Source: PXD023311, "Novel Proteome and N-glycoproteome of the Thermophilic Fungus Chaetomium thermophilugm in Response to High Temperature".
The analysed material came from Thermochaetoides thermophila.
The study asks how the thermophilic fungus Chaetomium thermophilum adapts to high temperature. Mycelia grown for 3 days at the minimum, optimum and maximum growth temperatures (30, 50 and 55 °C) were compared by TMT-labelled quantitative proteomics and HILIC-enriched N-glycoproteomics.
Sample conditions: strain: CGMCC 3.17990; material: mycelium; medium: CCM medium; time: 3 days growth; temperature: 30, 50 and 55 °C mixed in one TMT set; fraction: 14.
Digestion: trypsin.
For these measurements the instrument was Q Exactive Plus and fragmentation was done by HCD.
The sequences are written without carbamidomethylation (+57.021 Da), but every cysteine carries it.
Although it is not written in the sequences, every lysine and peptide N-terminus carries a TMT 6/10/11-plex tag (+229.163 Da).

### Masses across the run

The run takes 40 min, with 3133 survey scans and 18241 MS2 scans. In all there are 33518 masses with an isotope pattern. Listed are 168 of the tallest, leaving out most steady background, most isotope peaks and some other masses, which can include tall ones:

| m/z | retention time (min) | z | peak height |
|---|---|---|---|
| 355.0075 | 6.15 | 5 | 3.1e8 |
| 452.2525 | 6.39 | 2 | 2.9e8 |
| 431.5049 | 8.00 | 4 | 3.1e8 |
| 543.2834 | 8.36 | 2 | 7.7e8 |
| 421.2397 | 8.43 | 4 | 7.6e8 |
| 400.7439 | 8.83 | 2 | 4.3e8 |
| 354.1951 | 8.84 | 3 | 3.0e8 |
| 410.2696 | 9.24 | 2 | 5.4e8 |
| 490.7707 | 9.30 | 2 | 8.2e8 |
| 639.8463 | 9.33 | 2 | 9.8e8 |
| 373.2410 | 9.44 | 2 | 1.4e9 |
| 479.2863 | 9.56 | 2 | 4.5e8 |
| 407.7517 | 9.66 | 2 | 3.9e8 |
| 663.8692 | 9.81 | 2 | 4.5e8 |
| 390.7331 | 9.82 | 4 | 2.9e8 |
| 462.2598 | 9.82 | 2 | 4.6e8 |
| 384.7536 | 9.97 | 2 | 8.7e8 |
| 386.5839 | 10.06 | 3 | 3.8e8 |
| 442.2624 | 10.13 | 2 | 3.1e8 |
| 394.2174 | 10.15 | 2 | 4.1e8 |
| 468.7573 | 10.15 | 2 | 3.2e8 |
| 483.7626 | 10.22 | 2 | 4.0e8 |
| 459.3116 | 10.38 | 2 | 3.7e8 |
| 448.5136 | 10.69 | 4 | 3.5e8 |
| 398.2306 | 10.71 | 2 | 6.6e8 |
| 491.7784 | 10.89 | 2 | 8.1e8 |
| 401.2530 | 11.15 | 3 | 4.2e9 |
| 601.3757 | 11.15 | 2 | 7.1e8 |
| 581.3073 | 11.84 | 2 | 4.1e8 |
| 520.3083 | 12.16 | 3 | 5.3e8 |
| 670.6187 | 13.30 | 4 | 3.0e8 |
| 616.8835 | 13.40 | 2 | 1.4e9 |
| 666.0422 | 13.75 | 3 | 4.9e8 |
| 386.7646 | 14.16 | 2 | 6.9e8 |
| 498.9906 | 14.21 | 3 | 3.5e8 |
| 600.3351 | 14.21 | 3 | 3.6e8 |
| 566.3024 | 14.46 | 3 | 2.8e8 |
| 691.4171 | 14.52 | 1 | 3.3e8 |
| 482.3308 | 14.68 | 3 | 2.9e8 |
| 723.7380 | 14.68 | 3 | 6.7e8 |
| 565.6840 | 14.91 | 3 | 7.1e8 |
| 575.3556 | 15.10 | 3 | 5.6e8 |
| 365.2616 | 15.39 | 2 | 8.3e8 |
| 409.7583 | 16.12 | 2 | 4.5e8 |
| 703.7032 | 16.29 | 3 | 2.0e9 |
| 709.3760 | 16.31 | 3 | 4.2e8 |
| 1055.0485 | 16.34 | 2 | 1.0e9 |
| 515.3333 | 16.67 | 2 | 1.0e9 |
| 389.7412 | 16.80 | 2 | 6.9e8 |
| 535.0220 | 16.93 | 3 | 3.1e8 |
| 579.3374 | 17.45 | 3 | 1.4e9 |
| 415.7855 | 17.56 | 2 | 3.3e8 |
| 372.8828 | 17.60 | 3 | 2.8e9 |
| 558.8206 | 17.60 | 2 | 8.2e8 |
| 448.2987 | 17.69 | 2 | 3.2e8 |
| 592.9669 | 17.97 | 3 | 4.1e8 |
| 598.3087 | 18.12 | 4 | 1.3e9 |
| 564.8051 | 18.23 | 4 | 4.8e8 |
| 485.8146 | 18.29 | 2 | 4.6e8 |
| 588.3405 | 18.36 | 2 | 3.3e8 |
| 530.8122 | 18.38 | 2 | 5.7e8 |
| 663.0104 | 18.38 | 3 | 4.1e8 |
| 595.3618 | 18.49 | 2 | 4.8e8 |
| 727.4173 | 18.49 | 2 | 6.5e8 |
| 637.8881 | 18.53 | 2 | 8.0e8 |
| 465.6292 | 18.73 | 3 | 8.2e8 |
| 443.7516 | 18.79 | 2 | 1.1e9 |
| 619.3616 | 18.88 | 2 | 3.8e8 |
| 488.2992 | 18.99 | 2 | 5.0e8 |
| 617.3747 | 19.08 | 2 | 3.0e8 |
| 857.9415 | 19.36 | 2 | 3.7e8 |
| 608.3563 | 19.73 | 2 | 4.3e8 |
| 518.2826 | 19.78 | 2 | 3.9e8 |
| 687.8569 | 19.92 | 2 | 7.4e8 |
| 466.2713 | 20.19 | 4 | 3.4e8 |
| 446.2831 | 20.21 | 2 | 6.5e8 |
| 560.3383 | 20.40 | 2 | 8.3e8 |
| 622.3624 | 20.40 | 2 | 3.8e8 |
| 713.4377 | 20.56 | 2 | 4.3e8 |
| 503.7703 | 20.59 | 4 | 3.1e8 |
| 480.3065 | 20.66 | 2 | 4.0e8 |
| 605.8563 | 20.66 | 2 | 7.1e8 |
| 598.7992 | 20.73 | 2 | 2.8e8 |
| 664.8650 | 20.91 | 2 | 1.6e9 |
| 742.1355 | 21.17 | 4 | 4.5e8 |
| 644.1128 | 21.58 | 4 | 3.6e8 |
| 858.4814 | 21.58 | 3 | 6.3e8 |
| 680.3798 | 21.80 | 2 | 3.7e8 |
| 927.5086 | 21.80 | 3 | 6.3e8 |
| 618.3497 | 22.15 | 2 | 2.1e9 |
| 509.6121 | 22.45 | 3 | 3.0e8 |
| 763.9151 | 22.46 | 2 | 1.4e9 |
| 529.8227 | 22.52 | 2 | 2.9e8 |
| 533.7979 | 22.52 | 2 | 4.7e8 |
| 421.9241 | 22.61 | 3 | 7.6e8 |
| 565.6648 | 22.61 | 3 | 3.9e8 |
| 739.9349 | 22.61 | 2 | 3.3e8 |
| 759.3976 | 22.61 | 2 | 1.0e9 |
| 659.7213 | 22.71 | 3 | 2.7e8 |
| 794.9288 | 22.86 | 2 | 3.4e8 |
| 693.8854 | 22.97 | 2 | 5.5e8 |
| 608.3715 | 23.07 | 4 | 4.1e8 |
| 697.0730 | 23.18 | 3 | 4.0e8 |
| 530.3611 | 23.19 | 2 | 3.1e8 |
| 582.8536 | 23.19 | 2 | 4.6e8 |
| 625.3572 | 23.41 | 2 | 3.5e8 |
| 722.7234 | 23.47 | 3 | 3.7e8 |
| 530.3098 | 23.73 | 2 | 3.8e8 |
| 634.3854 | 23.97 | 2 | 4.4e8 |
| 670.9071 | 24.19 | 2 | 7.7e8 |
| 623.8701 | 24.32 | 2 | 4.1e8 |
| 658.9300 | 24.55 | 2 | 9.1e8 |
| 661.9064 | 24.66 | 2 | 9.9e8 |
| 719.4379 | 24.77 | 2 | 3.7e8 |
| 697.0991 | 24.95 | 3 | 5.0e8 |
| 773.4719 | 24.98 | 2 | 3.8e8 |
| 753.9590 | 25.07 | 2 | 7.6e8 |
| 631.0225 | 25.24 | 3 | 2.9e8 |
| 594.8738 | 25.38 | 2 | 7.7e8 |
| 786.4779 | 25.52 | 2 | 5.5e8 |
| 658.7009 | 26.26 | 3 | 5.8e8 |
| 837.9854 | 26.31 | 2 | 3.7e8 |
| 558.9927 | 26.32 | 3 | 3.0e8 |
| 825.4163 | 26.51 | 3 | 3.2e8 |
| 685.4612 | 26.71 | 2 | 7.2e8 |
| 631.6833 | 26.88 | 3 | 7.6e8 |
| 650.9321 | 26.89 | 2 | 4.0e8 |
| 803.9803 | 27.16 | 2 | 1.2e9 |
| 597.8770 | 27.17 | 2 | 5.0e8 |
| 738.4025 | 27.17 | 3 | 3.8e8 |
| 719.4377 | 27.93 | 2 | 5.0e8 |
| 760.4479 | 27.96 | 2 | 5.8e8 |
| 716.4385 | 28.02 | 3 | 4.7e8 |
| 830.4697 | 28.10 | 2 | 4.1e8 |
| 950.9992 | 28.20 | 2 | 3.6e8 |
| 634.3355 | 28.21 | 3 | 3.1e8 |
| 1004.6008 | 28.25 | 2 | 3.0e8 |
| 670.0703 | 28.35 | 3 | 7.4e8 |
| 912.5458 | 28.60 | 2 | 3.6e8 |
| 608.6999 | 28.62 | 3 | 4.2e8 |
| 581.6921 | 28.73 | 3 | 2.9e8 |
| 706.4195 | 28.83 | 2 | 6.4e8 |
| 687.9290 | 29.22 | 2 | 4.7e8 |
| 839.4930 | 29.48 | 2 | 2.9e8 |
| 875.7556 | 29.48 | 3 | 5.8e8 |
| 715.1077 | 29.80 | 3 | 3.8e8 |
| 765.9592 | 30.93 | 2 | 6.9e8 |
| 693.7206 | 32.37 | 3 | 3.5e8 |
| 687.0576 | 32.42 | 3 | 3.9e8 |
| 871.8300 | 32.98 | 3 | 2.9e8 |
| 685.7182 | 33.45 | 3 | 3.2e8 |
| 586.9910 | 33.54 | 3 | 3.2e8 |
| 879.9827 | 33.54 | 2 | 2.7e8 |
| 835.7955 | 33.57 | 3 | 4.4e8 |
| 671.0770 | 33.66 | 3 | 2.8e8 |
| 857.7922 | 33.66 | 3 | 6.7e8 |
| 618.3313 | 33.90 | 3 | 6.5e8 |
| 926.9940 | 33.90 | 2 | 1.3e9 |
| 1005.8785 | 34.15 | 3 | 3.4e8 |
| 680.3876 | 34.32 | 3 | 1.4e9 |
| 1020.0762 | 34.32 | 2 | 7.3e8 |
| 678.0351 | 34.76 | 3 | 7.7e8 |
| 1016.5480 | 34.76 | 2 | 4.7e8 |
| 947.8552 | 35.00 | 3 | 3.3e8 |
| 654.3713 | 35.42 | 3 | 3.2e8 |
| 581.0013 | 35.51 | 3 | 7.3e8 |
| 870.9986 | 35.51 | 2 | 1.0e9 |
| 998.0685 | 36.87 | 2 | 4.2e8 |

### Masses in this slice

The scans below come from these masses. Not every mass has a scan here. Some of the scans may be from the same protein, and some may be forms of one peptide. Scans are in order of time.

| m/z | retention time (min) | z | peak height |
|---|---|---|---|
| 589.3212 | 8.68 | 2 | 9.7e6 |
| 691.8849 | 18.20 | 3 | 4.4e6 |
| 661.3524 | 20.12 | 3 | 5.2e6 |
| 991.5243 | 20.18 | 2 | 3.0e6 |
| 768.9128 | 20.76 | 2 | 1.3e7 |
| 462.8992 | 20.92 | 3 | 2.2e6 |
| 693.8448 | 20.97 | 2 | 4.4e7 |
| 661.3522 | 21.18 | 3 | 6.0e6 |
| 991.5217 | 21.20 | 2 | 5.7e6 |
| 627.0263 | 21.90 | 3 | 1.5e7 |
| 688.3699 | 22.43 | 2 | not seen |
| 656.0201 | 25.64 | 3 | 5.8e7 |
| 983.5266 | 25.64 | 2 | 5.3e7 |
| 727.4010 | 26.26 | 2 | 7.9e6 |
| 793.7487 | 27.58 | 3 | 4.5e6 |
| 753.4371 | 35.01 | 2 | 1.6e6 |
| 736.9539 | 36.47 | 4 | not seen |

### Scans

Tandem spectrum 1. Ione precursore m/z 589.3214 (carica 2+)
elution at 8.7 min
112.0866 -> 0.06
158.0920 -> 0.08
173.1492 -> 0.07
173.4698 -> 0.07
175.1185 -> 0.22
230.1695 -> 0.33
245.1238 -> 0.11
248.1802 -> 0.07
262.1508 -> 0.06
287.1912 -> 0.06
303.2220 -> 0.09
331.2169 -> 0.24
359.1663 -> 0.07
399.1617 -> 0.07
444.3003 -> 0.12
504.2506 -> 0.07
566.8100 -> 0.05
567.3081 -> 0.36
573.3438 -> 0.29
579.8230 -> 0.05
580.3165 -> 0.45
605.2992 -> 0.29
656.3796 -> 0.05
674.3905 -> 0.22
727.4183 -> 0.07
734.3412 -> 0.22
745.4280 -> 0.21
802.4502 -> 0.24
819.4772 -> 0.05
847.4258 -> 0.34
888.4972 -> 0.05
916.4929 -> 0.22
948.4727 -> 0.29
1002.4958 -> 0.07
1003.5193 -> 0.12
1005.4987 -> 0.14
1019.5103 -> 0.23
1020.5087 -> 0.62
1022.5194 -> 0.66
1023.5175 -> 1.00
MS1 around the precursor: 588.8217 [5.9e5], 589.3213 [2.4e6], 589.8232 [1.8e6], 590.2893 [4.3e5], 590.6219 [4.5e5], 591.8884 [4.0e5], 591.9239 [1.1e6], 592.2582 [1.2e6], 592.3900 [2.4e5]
Annotation: 175.12: y1 +R | 262.15: y2 +S | 504.25: y5 +AGN | 605.30: y6 +T | 734.34: y7 +E | 847.43: y8 +I | 331.22: b1 +T | 444.30: b2 +I | 573.34: b3 +E | 674.39: b4 +T | 745.43: b5 +A | 802.45: b6 +G | 916.49: b7 +N | 1003.52: b8 +S | 158.09: y1-NH3 | 245.12: y2-NH3 | 359.17: y3-NH3 | 656.38: b4-H2O | 727.42: b5-H2O | 303.22: a1 | 888.50: a7 | 580.32: parent-H2O++ | 112.09: imm R-NH3 | 230.17: whole tag
Proposed peptide: TIETAGNSR (prob. 99%)
Source protein: Putative recessive suppressor of secretory protein (CTHT_0073800, G0SHY3, Chaetomium thermophilum)

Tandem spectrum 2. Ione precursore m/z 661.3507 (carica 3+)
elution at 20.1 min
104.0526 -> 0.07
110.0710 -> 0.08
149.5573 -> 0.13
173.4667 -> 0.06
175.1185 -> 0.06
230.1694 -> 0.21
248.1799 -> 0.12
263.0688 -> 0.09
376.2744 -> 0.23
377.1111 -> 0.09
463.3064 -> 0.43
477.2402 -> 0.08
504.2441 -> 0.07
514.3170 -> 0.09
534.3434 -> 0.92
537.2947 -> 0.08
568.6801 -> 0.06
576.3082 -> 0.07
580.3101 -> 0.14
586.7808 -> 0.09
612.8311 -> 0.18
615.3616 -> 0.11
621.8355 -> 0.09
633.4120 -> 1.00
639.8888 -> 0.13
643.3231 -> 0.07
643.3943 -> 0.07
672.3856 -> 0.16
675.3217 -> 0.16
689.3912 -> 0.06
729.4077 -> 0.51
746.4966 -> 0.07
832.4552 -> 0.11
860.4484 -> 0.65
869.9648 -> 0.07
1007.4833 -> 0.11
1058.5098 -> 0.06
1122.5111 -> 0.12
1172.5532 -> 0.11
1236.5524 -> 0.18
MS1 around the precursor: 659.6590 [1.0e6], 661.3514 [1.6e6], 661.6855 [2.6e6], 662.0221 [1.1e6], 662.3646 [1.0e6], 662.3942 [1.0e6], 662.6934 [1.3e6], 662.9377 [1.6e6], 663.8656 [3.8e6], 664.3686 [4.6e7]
Annotation: 376.27: y1 +K | 463.31: y2 +S | 534.34: y3 +A | 633.41: y4 +V | 746.50: y5 +I | 514.32: b3 +IGN | 615.36: b4 +T | 672.39: b5 +G | 729.41: b6 +G | 860.45: b7 +M | 1007.48: b8 +M[Oxidation] | 1122.51: b9 +D | 1236.55: b10 +N | 1058.51: b9-CH4SO | 1172.55: b10-CH4SO | 832.46: a7 | 263.07: internal M[Oxidation]D | 377.11: internal M[Oxidation]DN | 104.05: imm M | 230.17: whole tag
Proposed peptide: IGNTGGMM[Oxidation]DNIVASK (prob. 98%)
Source protein: ATP citrate synthase (CTHT_0015950, G0S246, Chaetomium thermophilum)

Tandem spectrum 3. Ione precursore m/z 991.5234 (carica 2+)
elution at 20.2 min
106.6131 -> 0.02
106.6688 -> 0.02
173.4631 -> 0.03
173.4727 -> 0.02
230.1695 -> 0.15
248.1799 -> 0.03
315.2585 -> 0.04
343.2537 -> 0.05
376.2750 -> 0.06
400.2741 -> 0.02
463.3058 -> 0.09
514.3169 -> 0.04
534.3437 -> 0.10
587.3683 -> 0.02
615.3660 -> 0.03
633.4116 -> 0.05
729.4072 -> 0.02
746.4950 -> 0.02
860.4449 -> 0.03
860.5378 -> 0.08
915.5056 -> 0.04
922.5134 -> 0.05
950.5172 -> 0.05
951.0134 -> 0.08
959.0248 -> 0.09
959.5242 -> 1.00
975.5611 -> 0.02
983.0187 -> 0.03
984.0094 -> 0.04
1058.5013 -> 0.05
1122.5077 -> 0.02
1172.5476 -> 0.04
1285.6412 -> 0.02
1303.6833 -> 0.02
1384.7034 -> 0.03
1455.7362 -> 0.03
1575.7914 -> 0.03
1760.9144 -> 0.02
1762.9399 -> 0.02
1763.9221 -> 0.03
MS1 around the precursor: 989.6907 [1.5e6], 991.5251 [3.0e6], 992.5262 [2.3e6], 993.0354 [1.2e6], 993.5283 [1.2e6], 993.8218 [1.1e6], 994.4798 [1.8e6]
Same neutral mass as scan 2, at another charge and at about the same time. Recurring here: that scan's b6, b7, b9, y1, y2, y3, y4 and y5.
Annotation: 376.28: y1 +K | 463.31: y2 +S | 534.34: y3 +A | 633.41: y4 +V | 746.50: y5 +I | 860.54: y6 +N | 975.56: y7 +D | 343.25: b1 +I | 400.27: b2 +G | 514.32: b3 +N | 615.37: b4 +T | 729.41: b6 +GG | 860.44: b7 +M | 1122.51: b9 +M[Oxidation]D | 1303.68: y11-CH4SO | 1575.79: y14-CH4SO | 1172.55: b10-CH4SO | 1285.64: b11-CH4SO | 1384.70: b12-CH4SO | 1455.74: b13-CH4SO | 315.26: a1 | 587.37: a4 | 959.52: parent-CH4SO++ | 983.02: parent-NH3++ | 230.17: whole tag
Proposed peptide: IGNTGGMM[Oxidation]DNIVASK (prob. 95%)
Source protein: ATP citrate synthase (CTHT_0015950, G0S246, Chaetomium thermophilum)

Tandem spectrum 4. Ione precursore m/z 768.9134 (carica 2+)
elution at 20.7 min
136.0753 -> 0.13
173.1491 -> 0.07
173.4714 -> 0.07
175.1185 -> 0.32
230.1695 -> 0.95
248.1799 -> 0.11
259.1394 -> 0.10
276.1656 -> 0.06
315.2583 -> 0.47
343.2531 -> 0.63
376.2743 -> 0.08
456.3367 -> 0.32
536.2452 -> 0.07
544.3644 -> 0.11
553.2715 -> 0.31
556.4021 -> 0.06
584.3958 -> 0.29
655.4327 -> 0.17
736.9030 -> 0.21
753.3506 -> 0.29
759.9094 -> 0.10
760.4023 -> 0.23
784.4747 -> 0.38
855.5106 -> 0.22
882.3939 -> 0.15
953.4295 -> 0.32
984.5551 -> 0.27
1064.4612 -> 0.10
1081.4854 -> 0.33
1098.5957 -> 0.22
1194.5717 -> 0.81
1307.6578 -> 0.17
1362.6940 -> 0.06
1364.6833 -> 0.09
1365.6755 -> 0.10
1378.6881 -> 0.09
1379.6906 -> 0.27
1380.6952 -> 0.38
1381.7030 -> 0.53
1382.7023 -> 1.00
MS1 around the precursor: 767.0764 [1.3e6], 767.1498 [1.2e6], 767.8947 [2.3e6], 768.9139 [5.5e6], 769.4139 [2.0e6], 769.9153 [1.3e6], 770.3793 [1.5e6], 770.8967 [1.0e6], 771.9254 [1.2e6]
Annotation: 175.12: y1 +R | 276.17: y2 +T | 553.27: y4 +NY | 753.35: y6 +AE | 882.39: y7 +E | 953.43: y8 +A | 1081.49: y9 +Q | 1194.57: y10 +L | 343.25: b1 +I | 456.34: b2 +L | 584.40: b3 +Q | 655.43: b4 +A | 784.47: b5 +E | 855.51: b6 +A | 984.56: b7 +E | 1098.60: b8 +N | 259.14: y2-NH3 | 536.25: y4-NH3 | 1064.46: y9-NH3 | 315.26: a1 | 556.40: a3 | 759.91: parent-H2O++ | 760.40: parent-NH3++ | 136.08: imm Y | 230.17: whole tag
Proposed peptide: ILQAEAENYTR (prob. 99%)
Source protein: Senescence domain-containing protein (CTHT_0037910, G0S883, Chaetomium thermophilum)

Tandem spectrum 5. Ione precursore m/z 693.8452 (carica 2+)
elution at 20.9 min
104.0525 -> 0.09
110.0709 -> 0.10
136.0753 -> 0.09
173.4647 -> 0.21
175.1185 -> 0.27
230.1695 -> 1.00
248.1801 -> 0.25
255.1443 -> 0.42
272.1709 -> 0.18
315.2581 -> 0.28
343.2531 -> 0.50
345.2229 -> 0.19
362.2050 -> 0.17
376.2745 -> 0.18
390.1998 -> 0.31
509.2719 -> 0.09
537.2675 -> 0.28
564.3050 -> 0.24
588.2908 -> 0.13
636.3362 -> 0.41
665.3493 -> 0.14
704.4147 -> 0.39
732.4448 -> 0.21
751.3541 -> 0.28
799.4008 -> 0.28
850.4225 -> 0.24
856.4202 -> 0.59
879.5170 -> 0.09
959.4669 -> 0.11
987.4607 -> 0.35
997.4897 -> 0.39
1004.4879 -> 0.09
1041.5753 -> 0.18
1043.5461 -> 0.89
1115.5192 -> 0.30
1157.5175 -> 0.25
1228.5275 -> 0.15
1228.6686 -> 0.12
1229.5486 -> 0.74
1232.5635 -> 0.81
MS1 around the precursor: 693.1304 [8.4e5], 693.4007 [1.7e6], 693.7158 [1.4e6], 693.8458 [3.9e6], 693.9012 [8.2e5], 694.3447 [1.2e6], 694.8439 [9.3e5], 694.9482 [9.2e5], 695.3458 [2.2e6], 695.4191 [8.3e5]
Annotation: 175.12: y1 +R | 272.17: y2 +P | 588.29: y5 +GMQ | 751.35: y6 +Y | 850.42: y7 +V | 997.49: y8 +F | 390.20: b1 +C | 537.27: b2 +F | 636.34: b3 +V | 799.40: b4 +Y | 856.42: b5 +G | 987.46: b6 +M | 1115.52: b7 +Q | 255.14: y2-NH3 | 362.21: a1 | 509.27: a2 | 959.47: a6 | 104.05: imm M | 136.08: imm Y | 230.17: whole tag
Proposed peptide: CFVYGMQPR (prob. 99%)
Source protein: ATP citrate synthase (CTHT_0015950, G0S246, Chaetomium thermophilum)

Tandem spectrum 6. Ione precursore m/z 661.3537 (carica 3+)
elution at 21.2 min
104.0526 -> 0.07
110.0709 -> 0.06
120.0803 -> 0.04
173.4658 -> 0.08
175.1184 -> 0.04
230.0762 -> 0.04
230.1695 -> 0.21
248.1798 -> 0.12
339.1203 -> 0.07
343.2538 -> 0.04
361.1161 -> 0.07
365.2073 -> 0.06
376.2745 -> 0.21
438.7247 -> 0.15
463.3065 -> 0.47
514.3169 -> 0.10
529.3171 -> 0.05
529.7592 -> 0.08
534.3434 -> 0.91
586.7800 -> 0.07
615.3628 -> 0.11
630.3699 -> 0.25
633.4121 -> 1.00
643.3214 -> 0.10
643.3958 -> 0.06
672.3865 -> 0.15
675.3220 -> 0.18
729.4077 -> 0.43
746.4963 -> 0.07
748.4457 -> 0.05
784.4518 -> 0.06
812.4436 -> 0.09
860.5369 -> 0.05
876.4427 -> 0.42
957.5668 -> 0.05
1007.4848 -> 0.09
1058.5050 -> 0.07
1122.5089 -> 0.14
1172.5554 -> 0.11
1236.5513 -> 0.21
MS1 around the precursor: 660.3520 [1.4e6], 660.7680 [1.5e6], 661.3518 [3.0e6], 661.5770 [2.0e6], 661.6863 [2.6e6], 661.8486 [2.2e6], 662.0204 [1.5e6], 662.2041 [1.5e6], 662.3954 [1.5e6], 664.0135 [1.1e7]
Same neutral mass as scan 3, in a different charge state. A modification may sit on another residue here, which would move the fragments between the two sites. Recurring here: that scan's b6, b9, y1, y2, y3, y4, y5 and y6.
Annotation: 376.27: y1 +K | 463.31: y2 +S | 534.34: y3 +A | 633.41: y4 +V | 746.50: y5 +I | 860.54: y6 +N | 343.25: b1 +I | 514.32: b3 +GN | 615.36: b4 +T | 672.39: b5 +G | 729.41: b6 +G | 876.44: b7 +M[Oxidation] | 1007.48: b8 +M | 1122.51: b9 +D | 1236.55: b10 +N | 812.44: b7-CH4SO | 1058.51: b9-CH4SO | 1172.56: b10-CH4SO | 230.08: internal DN | 361.12: internal MDN | 104.05: imm M | 230.17: whole tag
Proposed peptide: IGNTGGM[Oxidation]MDNIVASK (prob. 99%)
Source protein: ATP citrate synthase (CTHT_0015950, G0S246, Chaetomium thermophilum)

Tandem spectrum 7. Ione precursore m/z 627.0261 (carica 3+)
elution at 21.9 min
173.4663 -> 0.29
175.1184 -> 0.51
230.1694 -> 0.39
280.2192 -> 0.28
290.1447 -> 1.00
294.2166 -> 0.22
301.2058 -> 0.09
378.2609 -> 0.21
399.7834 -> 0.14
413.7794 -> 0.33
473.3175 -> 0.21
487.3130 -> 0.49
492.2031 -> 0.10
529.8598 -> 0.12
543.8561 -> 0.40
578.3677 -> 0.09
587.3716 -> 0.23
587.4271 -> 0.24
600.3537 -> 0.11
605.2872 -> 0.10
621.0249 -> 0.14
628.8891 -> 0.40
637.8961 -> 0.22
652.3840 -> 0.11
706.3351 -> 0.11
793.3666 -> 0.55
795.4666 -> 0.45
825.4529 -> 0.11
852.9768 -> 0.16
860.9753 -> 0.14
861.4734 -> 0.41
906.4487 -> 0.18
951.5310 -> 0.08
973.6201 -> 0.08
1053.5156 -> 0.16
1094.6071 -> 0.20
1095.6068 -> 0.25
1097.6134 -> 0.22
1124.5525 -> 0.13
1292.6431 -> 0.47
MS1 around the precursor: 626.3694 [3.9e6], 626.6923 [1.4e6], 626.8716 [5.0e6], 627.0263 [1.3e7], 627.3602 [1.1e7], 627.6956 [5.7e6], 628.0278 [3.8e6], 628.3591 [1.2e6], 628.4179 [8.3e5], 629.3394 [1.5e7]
Annotation: 175.12: y1 +R | 290.14: y2 +D | 492.20: y4 +SD | 605.29: y5 +I | 706.34: y6 +T | 793.37: y7 +S | 906.45: y8 +I | 1053.52: y9 +F | 1124.55: y10 +A | 1292.64: y12 +PA | 587.43: b1 +K | 294.22: b1++ | 378.26: b3++ +PA | 413.78: b4++ +A | 973.62: b5 +F | 487.31: b5++ | 543.86: b6++ +I | 587.37: b7++ +S | 637.90: b8++ +T | 795.47: b11++ +ISD | 852.98: b12++ +D | 578.37: b7-H2O++ | 628.89: b8-H2O++ | 621.02: parent-H2O+++ | 230.17: whole tag
Proposed peptide: KPAAFISTISDDR (prob. 99%)
Source protein: ATP citrate synthase (CTHT_0015950, G0S246, Chaetomium thermophilum)

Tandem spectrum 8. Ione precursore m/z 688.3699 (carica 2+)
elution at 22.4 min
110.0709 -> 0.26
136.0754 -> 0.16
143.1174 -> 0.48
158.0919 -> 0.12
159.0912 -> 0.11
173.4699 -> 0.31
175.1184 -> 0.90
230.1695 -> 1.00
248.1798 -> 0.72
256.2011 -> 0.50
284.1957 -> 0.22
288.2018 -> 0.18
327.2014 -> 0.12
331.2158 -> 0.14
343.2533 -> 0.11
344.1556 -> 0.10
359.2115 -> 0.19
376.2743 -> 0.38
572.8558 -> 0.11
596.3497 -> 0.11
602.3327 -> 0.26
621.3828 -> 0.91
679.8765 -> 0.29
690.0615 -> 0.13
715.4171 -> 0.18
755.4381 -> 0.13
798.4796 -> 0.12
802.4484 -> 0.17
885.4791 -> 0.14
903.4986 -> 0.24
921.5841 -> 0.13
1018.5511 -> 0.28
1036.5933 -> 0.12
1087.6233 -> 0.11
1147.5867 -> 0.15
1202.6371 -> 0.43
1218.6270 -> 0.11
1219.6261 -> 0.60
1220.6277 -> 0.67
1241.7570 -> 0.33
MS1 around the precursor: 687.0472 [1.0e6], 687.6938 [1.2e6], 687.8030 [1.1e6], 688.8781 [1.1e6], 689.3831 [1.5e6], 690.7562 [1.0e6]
Annotation: none
Proposed peptide: none found

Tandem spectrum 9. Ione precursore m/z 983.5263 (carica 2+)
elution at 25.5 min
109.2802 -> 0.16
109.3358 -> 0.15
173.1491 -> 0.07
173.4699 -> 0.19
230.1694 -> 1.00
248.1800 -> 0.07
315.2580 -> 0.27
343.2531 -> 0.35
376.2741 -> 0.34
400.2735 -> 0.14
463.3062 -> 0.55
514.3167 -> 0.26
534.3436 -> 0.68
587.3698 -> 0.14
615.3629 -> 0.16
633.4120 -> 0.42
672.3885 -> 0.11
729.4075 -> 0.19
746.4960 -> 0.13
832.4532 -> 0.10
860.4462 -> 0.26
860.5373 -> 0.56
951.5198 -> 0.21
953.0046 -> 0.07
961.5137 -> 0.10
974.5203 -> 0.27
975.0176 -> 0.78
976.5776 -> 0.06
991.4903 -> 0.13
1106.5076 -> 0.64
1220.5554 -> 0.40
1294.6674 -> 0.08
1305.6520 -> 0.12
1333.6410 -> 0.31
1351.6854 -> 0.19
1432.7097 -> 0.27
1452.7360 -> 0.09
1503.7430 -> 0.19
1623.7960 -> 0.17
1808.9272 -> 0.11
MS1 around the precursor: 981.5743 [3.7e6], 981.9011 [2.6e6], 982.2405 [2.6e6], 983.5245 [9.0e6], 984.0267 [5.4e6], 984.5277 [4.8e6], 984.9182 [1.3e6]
Compared with scan 2, the neutral mass is about 15.99 Da lighter. Shared peaks include that scan's b5, b6, b7, y1, y2, y3, y4 and y5. Moved by the same mass: that scan's b8 to 991.49, b9 to 1106.51, b10 to 1220.56.
Annotation: 376.27: y1 +K | 463.31: y2 +S | 534.34: y3 +A | 633.41: y4 +V | 746.50: y5 +I | 860.54: y6 +N | 1294.67: y10 | 1351.69: y11 +G | 1452.74: y12 +T | 1623.80: y14 +GN | 343.25: b1 +I | 400.27: b2 +G | 514.32: b3 +N | 615.36: b4 +T | 672.39: b5 +G | 729.41: b6 +G | 860.45: b7 +M | 991.49: b8 +M | 1106.51: b9 +D | 1220.56: b10 +N | 1333.64: b11 +I | 1432.71: b12 +V | 1503.74: b13 +A | 315.26: a1 | 587.37: a4 | 832.45: a7 | 1305.65: a11 | 974.52: parent-H2O++ | 975.02: parent-NH3++ | 230.17: whole tag
Proposed peptide: IGNTGGMMDNIVASK (prob. 99%)
Source protein: ATP citrate synthase (CTHT_0015950, G0S246, Chaetomium thermophilum)

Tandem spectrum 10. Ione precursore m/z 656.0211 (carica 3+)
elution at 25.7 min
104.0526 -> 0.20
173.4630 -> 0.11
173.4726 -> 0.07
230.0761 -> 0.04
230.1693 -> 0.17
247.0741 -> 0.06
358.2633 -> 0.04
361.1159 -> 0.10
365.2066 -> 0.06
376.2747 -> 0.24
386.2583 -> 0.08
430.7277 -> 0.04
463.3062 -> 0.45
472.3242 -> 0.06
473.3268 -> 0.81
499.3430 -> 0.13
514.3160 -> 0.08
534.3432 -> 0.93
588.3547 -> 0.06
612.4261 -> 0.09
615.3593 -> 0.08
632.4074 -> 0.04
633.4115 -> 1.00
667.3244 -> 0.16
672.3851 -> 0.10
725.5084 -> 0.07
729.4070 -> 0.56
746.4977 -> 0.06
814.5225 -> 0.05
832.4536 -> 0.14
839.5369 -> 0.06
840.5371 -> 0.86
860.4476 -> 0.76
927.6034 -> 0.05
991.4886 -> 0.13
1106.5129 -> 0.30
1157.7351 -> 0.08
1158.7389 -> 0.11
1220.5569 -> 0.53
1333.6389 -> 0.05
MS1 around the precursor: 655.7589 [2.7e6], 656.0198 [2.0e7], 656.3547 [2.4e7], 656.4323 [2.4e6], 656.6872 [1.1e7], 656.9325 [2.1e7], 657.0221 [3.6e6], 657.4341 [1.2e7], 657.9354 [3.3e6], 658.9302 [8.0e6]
Same neutral mass as scan 9, at another charge and at about the same time. Recurring here: that scan's b9, b10, b11, y1, y2, y3, y4 and y5.
Annotation: 376.27: y1 +K | 463.31: y2 +S | 534.34: y3 +A | 633.41: y4 +V | 746.50: y5 +I | 514.32: b3 +IGN | 615.36: b4 +T | 672.39: b5 +G | 729.41: b6 +G | 860.45: b7 +M | 991.49: b8 +M | 1106.51: b9 +D | 1220.56: b10 +N | 1333.64: b11 +I | 358.26: y1-H2O | 832.45: a7 | 230.08: internal DN | 247.07: internal MD | 361.12: internal MDN | 104.05: imm M | 230.17: whole tag
Proposed peptide: IGNTGGMMDNIVASK (prob. 99%)
Source protein: ATP citrate synthase (CTHT_0015950, G0S246, Chaetomium thermophilum)
Apparently also in the isolation window: GVILLDPK [z=2] - 386.26: b2 | 473.33: y2 | 499.34: b3 | 588.35: y3 | 612.43: b4 | 725.51: b5 | 814.52: y5 | 840.54: b6 | 927.60: y6

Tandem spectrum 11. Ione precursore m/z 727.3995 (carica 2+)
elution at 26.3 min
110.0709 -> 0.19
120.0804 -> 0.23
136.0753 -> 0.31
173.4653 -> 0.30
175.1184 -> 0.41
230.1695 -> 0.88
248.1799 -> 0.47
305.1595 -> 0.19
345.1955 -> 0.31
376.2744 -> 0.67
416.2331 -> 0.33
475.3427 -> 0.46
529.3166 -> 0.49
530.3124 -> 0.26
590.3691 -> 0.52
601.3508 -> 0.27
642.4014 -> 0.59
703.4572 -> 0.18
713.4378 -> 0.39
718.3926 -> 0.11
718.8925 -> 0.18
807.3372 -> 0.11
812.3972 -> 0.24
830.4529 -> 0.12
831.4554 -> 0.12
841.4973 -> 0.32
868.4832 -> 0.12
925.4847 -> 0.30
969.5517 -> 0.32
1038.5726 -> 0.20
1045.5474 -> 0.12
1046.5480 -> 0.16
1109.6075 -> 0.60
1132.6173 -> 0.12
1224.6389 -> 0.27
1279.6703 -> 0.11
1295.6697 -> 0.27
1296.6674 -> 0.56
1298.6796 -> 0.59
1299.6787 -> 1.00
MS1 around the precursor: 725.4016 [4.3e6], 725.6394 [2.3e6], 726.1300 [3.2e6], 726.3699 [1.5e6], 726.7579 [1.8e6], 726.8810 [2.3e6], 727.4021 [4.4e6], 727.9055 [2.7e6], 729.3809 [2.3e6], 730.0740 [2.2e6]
Annotation: 175.12: y1 +R | 812.40: y6 | 925.48: y7 +L | 1038.57: y8 +L | 1109.61: y9 +A | 345.20: b1 +D | 416.23: b2 +A | 529.32: b3 +L | 642.40: b4 +L | 713.44: b5 +A | 841.50: b6 +Q | 969.55: b7 +Q | 1132.62: b8 +Y | 305.16: y2-NH3 | 718.39: parent-H2O++ | 718.89: parent-NH3++ | 120.08: imm F | 136.08: imm Y | 230.17: whole tag
Proposed peptide: DALLAQQYFR (prob. 99%)
Source protein: Putative recessive suppressor of secretory protein (CTHT_0073800, G0SHY3, Chaetomium thermophilum)

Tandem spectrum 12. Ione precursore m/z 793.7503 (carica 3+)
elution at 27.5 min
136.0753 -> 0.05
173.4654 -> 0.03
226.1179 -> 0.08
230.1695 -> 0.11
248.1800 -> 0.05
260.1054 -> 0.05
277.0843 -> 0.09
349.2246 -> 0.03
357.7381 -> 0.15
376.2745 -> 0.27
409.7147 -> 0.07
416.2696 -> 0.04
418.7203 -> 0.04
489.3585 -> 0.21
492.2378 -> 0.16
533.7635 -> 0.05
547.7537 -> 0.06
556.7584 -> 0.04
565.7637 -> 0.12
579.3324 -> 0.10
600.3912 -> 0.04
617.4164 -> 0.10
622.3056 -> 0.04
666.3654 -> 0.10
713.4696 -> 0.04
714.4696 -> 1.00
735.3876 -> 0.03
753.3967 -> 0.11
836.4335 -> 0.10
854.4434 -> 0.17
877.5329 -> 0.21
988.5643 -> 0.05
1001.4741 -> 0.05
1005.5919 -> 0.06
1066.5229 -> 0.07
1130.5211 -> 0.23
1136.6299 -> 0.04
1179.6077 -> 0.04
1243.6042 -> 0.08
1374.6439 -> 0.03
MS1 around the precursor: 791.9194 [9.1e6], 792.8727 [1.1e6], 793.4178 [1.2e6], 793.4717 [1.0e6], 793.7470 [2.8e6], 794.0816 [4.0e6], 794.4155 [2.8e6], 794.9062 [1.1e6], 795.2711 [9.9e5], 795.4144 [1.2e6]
Annotation: 376.27: y1 +K | 489.36: y2 +I | 617.42: y3 +Q | 714.47: y4 +P | 357.74: y4++ | 877.53: y5 +Y | 1005.59: y6 +Q | 1136.63: y7 +M | 416.27: b2 +SV | 579.33: b3 +Y | 666.37: b4 +S | 753.40: b5 +S | 854.44: b6 +T | 1001.47: b7 +M[Oxidation] | 1130.52: b8 +E | 1243.60: b9 +L | 1374.64: b10 +M | 600.39: y3-NH3 | 349.22: y4-NH3++ | 988.56: y6-NH3 | 735.39: b5-H2O | 836.43: b6-H2O | 1066.52: b8-CH4SO | 1179.61: b9-CH4SO | 226.12: internal PQ | 260.11: internal MQ | 277.08: internal M[Oxidation]E | 136.08: imm Y | 230.17: whole tag
Proposed peptide: SVYSSTM[Oxidation]ELMQYPQIK (prob. 99%)
Source protein: ATP citrate synthase (CTHT_0015950, G0S246, Chaetomium thermophilum)

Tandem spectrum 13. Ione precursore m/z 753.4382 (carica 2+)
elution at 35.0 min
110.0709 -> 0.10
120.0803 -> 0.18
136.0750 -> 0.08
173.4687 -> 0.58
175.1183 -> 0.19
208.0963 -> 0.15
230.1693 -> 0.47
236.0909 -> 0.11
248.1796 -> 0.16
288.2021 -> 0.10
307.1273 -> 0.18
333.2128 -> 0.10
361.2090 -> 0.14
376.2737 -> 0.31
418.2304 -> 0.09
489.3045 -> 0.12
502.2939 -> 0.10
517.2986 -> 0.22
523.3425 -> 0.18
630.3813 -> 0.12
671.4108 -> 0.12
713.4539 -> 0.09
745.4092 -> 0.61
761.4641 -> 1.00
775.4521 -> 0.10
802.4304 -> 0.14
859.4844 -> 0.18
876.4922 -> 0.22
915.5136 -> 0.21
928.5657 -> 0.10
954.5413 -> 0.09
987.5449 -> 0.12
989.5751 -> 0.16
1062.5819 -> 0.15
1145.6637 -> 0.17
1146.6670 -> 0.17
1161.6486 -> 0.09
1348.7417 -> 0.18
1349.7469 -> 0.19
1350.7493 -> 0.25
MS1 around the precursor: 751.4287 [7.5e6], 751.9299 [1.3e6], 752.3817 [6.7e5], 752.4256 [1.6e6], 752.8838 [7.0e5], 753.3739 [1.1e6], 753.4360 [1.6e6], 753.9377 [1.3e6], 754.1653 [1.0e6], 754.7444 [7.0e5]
Annotation: 175.12: y1 +R | 761.46: y7 | 876.49: y8 +N[Deamidated] | 989.58: y9 +L | 1145.66: y11 +GV | 361.21: b1 +M | 418.23: b2 +G | 517.30: b3 +V | 630.38: b4 +L | 745.41: b5 +N[Deamidated] | 802.43: b6 +G | 915.51: b7 +L | 1062.58: b8 +F | 1161.65: b9 +V | 333.21: a1 | 489.30: a3 | 120.08: imm F | 230.17: whole tag | 1146.67: y11 isotope
Proposed peptide: MGVLN[Deamidated]GLFVLGR (prob. 99%)
Source protein: ATP citrate synthase (CTHT_0015950, G0S246, Chaetomium thermophilum)

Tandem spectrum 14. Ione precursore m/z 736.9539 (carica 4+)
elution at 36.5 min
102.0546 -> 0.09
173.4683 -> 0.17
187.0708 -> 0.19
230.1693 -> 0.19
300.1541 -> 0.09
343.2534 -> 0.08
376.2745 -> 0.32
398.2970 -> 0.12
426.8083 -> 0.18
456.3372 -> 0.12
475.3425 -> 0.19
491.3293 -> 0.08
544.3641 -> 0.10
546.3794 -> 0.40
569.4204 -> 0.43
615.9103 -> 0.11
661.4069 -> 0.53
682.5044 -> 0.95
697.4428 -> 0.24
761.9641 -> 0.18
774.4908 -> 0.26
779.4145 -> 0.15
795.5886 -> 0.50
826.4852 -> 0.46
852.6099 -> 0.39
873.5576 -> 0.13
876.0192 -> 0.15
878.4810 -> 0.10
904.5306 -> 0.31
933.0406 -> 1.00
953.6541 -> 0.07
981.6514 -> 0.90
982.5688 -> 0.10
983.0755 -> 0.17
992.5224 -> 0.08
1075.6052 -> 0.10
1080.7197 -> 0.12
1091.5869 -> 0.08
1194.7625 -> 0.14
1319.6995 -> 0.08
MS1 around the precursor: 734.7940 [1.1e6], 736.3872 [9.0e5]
Annotation: 376.27: y1 +K | 475.34: y2 +V | 546.38: y3 +A | 661.41: y4 +D | 774.49: y5 +I | 873.56: y6 +V | 615.91: y7++ +K | 697.44: y8++ +Y | 761.96: y9++ +E | 826.49: y10++ +E | 876.02: y11++ +V | 904.53: y12++ +G | 933.04: y13++ +G | 982.57: y14++ +V | 1075.61: y16++ +GE | 343.25: b1 +I | 456.34: b2 +L | 569.42: b3 +L | 682.50: b4 +L | 795.59: b5 +L | 852.61: b6 +G | 981.65: b7 +E | 1080.72: b8 +V | 1194.76: b10 +GG | 953.65: a7 | 187.07: internal GE | 300.15: internal LGE | 779.41: internal EEYK | 102.05: imm E | 230.17: whole tag | 983.08: y14++ isotope
Proposed peptide: ILLLLGEVGGVEEYKVIDAVK (prob. 99%)
Source protein: ATP citrate synthase (CTHT_0015950, G0S246, Chaetomium thermophilum)

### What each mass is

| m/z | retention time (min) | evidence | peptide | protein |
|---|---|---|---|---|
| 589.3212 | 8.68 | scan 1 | TIETAGNSR | Putative recessive suppressor of secretory protein (G0SHY3) |
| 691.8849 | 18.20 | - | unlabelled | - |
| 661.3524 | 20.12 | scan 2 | IGNTGGMM[Oxidation]DNIVASK | ATP citrate synthase (G0S246) |
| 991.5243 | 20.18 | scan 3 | IGNTGGMM[Oxidation]DNIVASK | ATP citrate synthase (G0S246) |
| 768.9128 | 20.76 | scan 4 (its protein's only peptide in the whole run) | ILQAEAENYTR | Senescence domain-containing protein (G0S883) (rests on one peptide) |
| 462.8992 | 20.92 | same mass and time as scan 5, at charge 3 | CFVYGMQPR | ATP citrate synthase (G0S246) |
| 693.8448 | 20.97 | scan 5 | CFVYGMQPR | ATP citrate synthase (G0S246) |
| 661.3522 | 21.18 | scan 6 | IGNTGGM[Oxidation]MDNIVASK | ATP citrate synthase (G0S246) |
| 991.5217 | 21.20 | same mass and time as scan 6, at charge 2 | IGNTGGM[Oxidation]MDNIVASK | ATP citrate synthase (G0S246) |
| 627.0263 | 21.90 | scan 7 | KPAAFISTISDDR | ATP citrate synthase (G0S246) |
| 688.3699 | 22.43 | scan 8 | unlabelled | - |
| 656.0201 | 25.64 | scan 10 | IGNTGGMMDNIVASK | ATP citrate synthase (G0S246) |
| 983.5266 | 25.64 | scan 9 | IGNTGGMMDNIVASK | ATP citrate synthase (G0S246) |
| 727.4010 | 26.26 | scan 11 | DALLAQQYFR | Putative recessive suppressor of secretory protein (G0SHY3) |
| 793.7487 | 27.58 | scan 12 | SVYSSTM[Oxidation]ELMQYPQIK | ATP citrate synthase (G0S246) |
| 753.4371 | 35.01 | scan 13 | MGVLN[Deamidated]GLFVLGR | ATP citrate synthase (G0S246) |
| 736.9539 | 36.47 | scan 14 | ILLLLGEVGGVEEYKVIDAVK | ATP citrate synthase (G0S246) |

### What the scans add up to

- Scans 1 and 11: 2 peptides of Putative recessive suppressor of secretory protein (CTHT_0073800, G0SHY3, Chaetomium thermophilum). These scans cover residues 375-383 and 418-427 of its 718 residues.
- Scans 2, 3, 5, 6, 7, 9, 10, 12, 13 and 14: 6 peptides of ATP citrate synthase (CTHT_0015950, G0S246, Chaetomium thermophilum). These scans cover residues 44-52, 122-137, 181-195, 257-277, 381-393 and 599-610 of its 659 residues.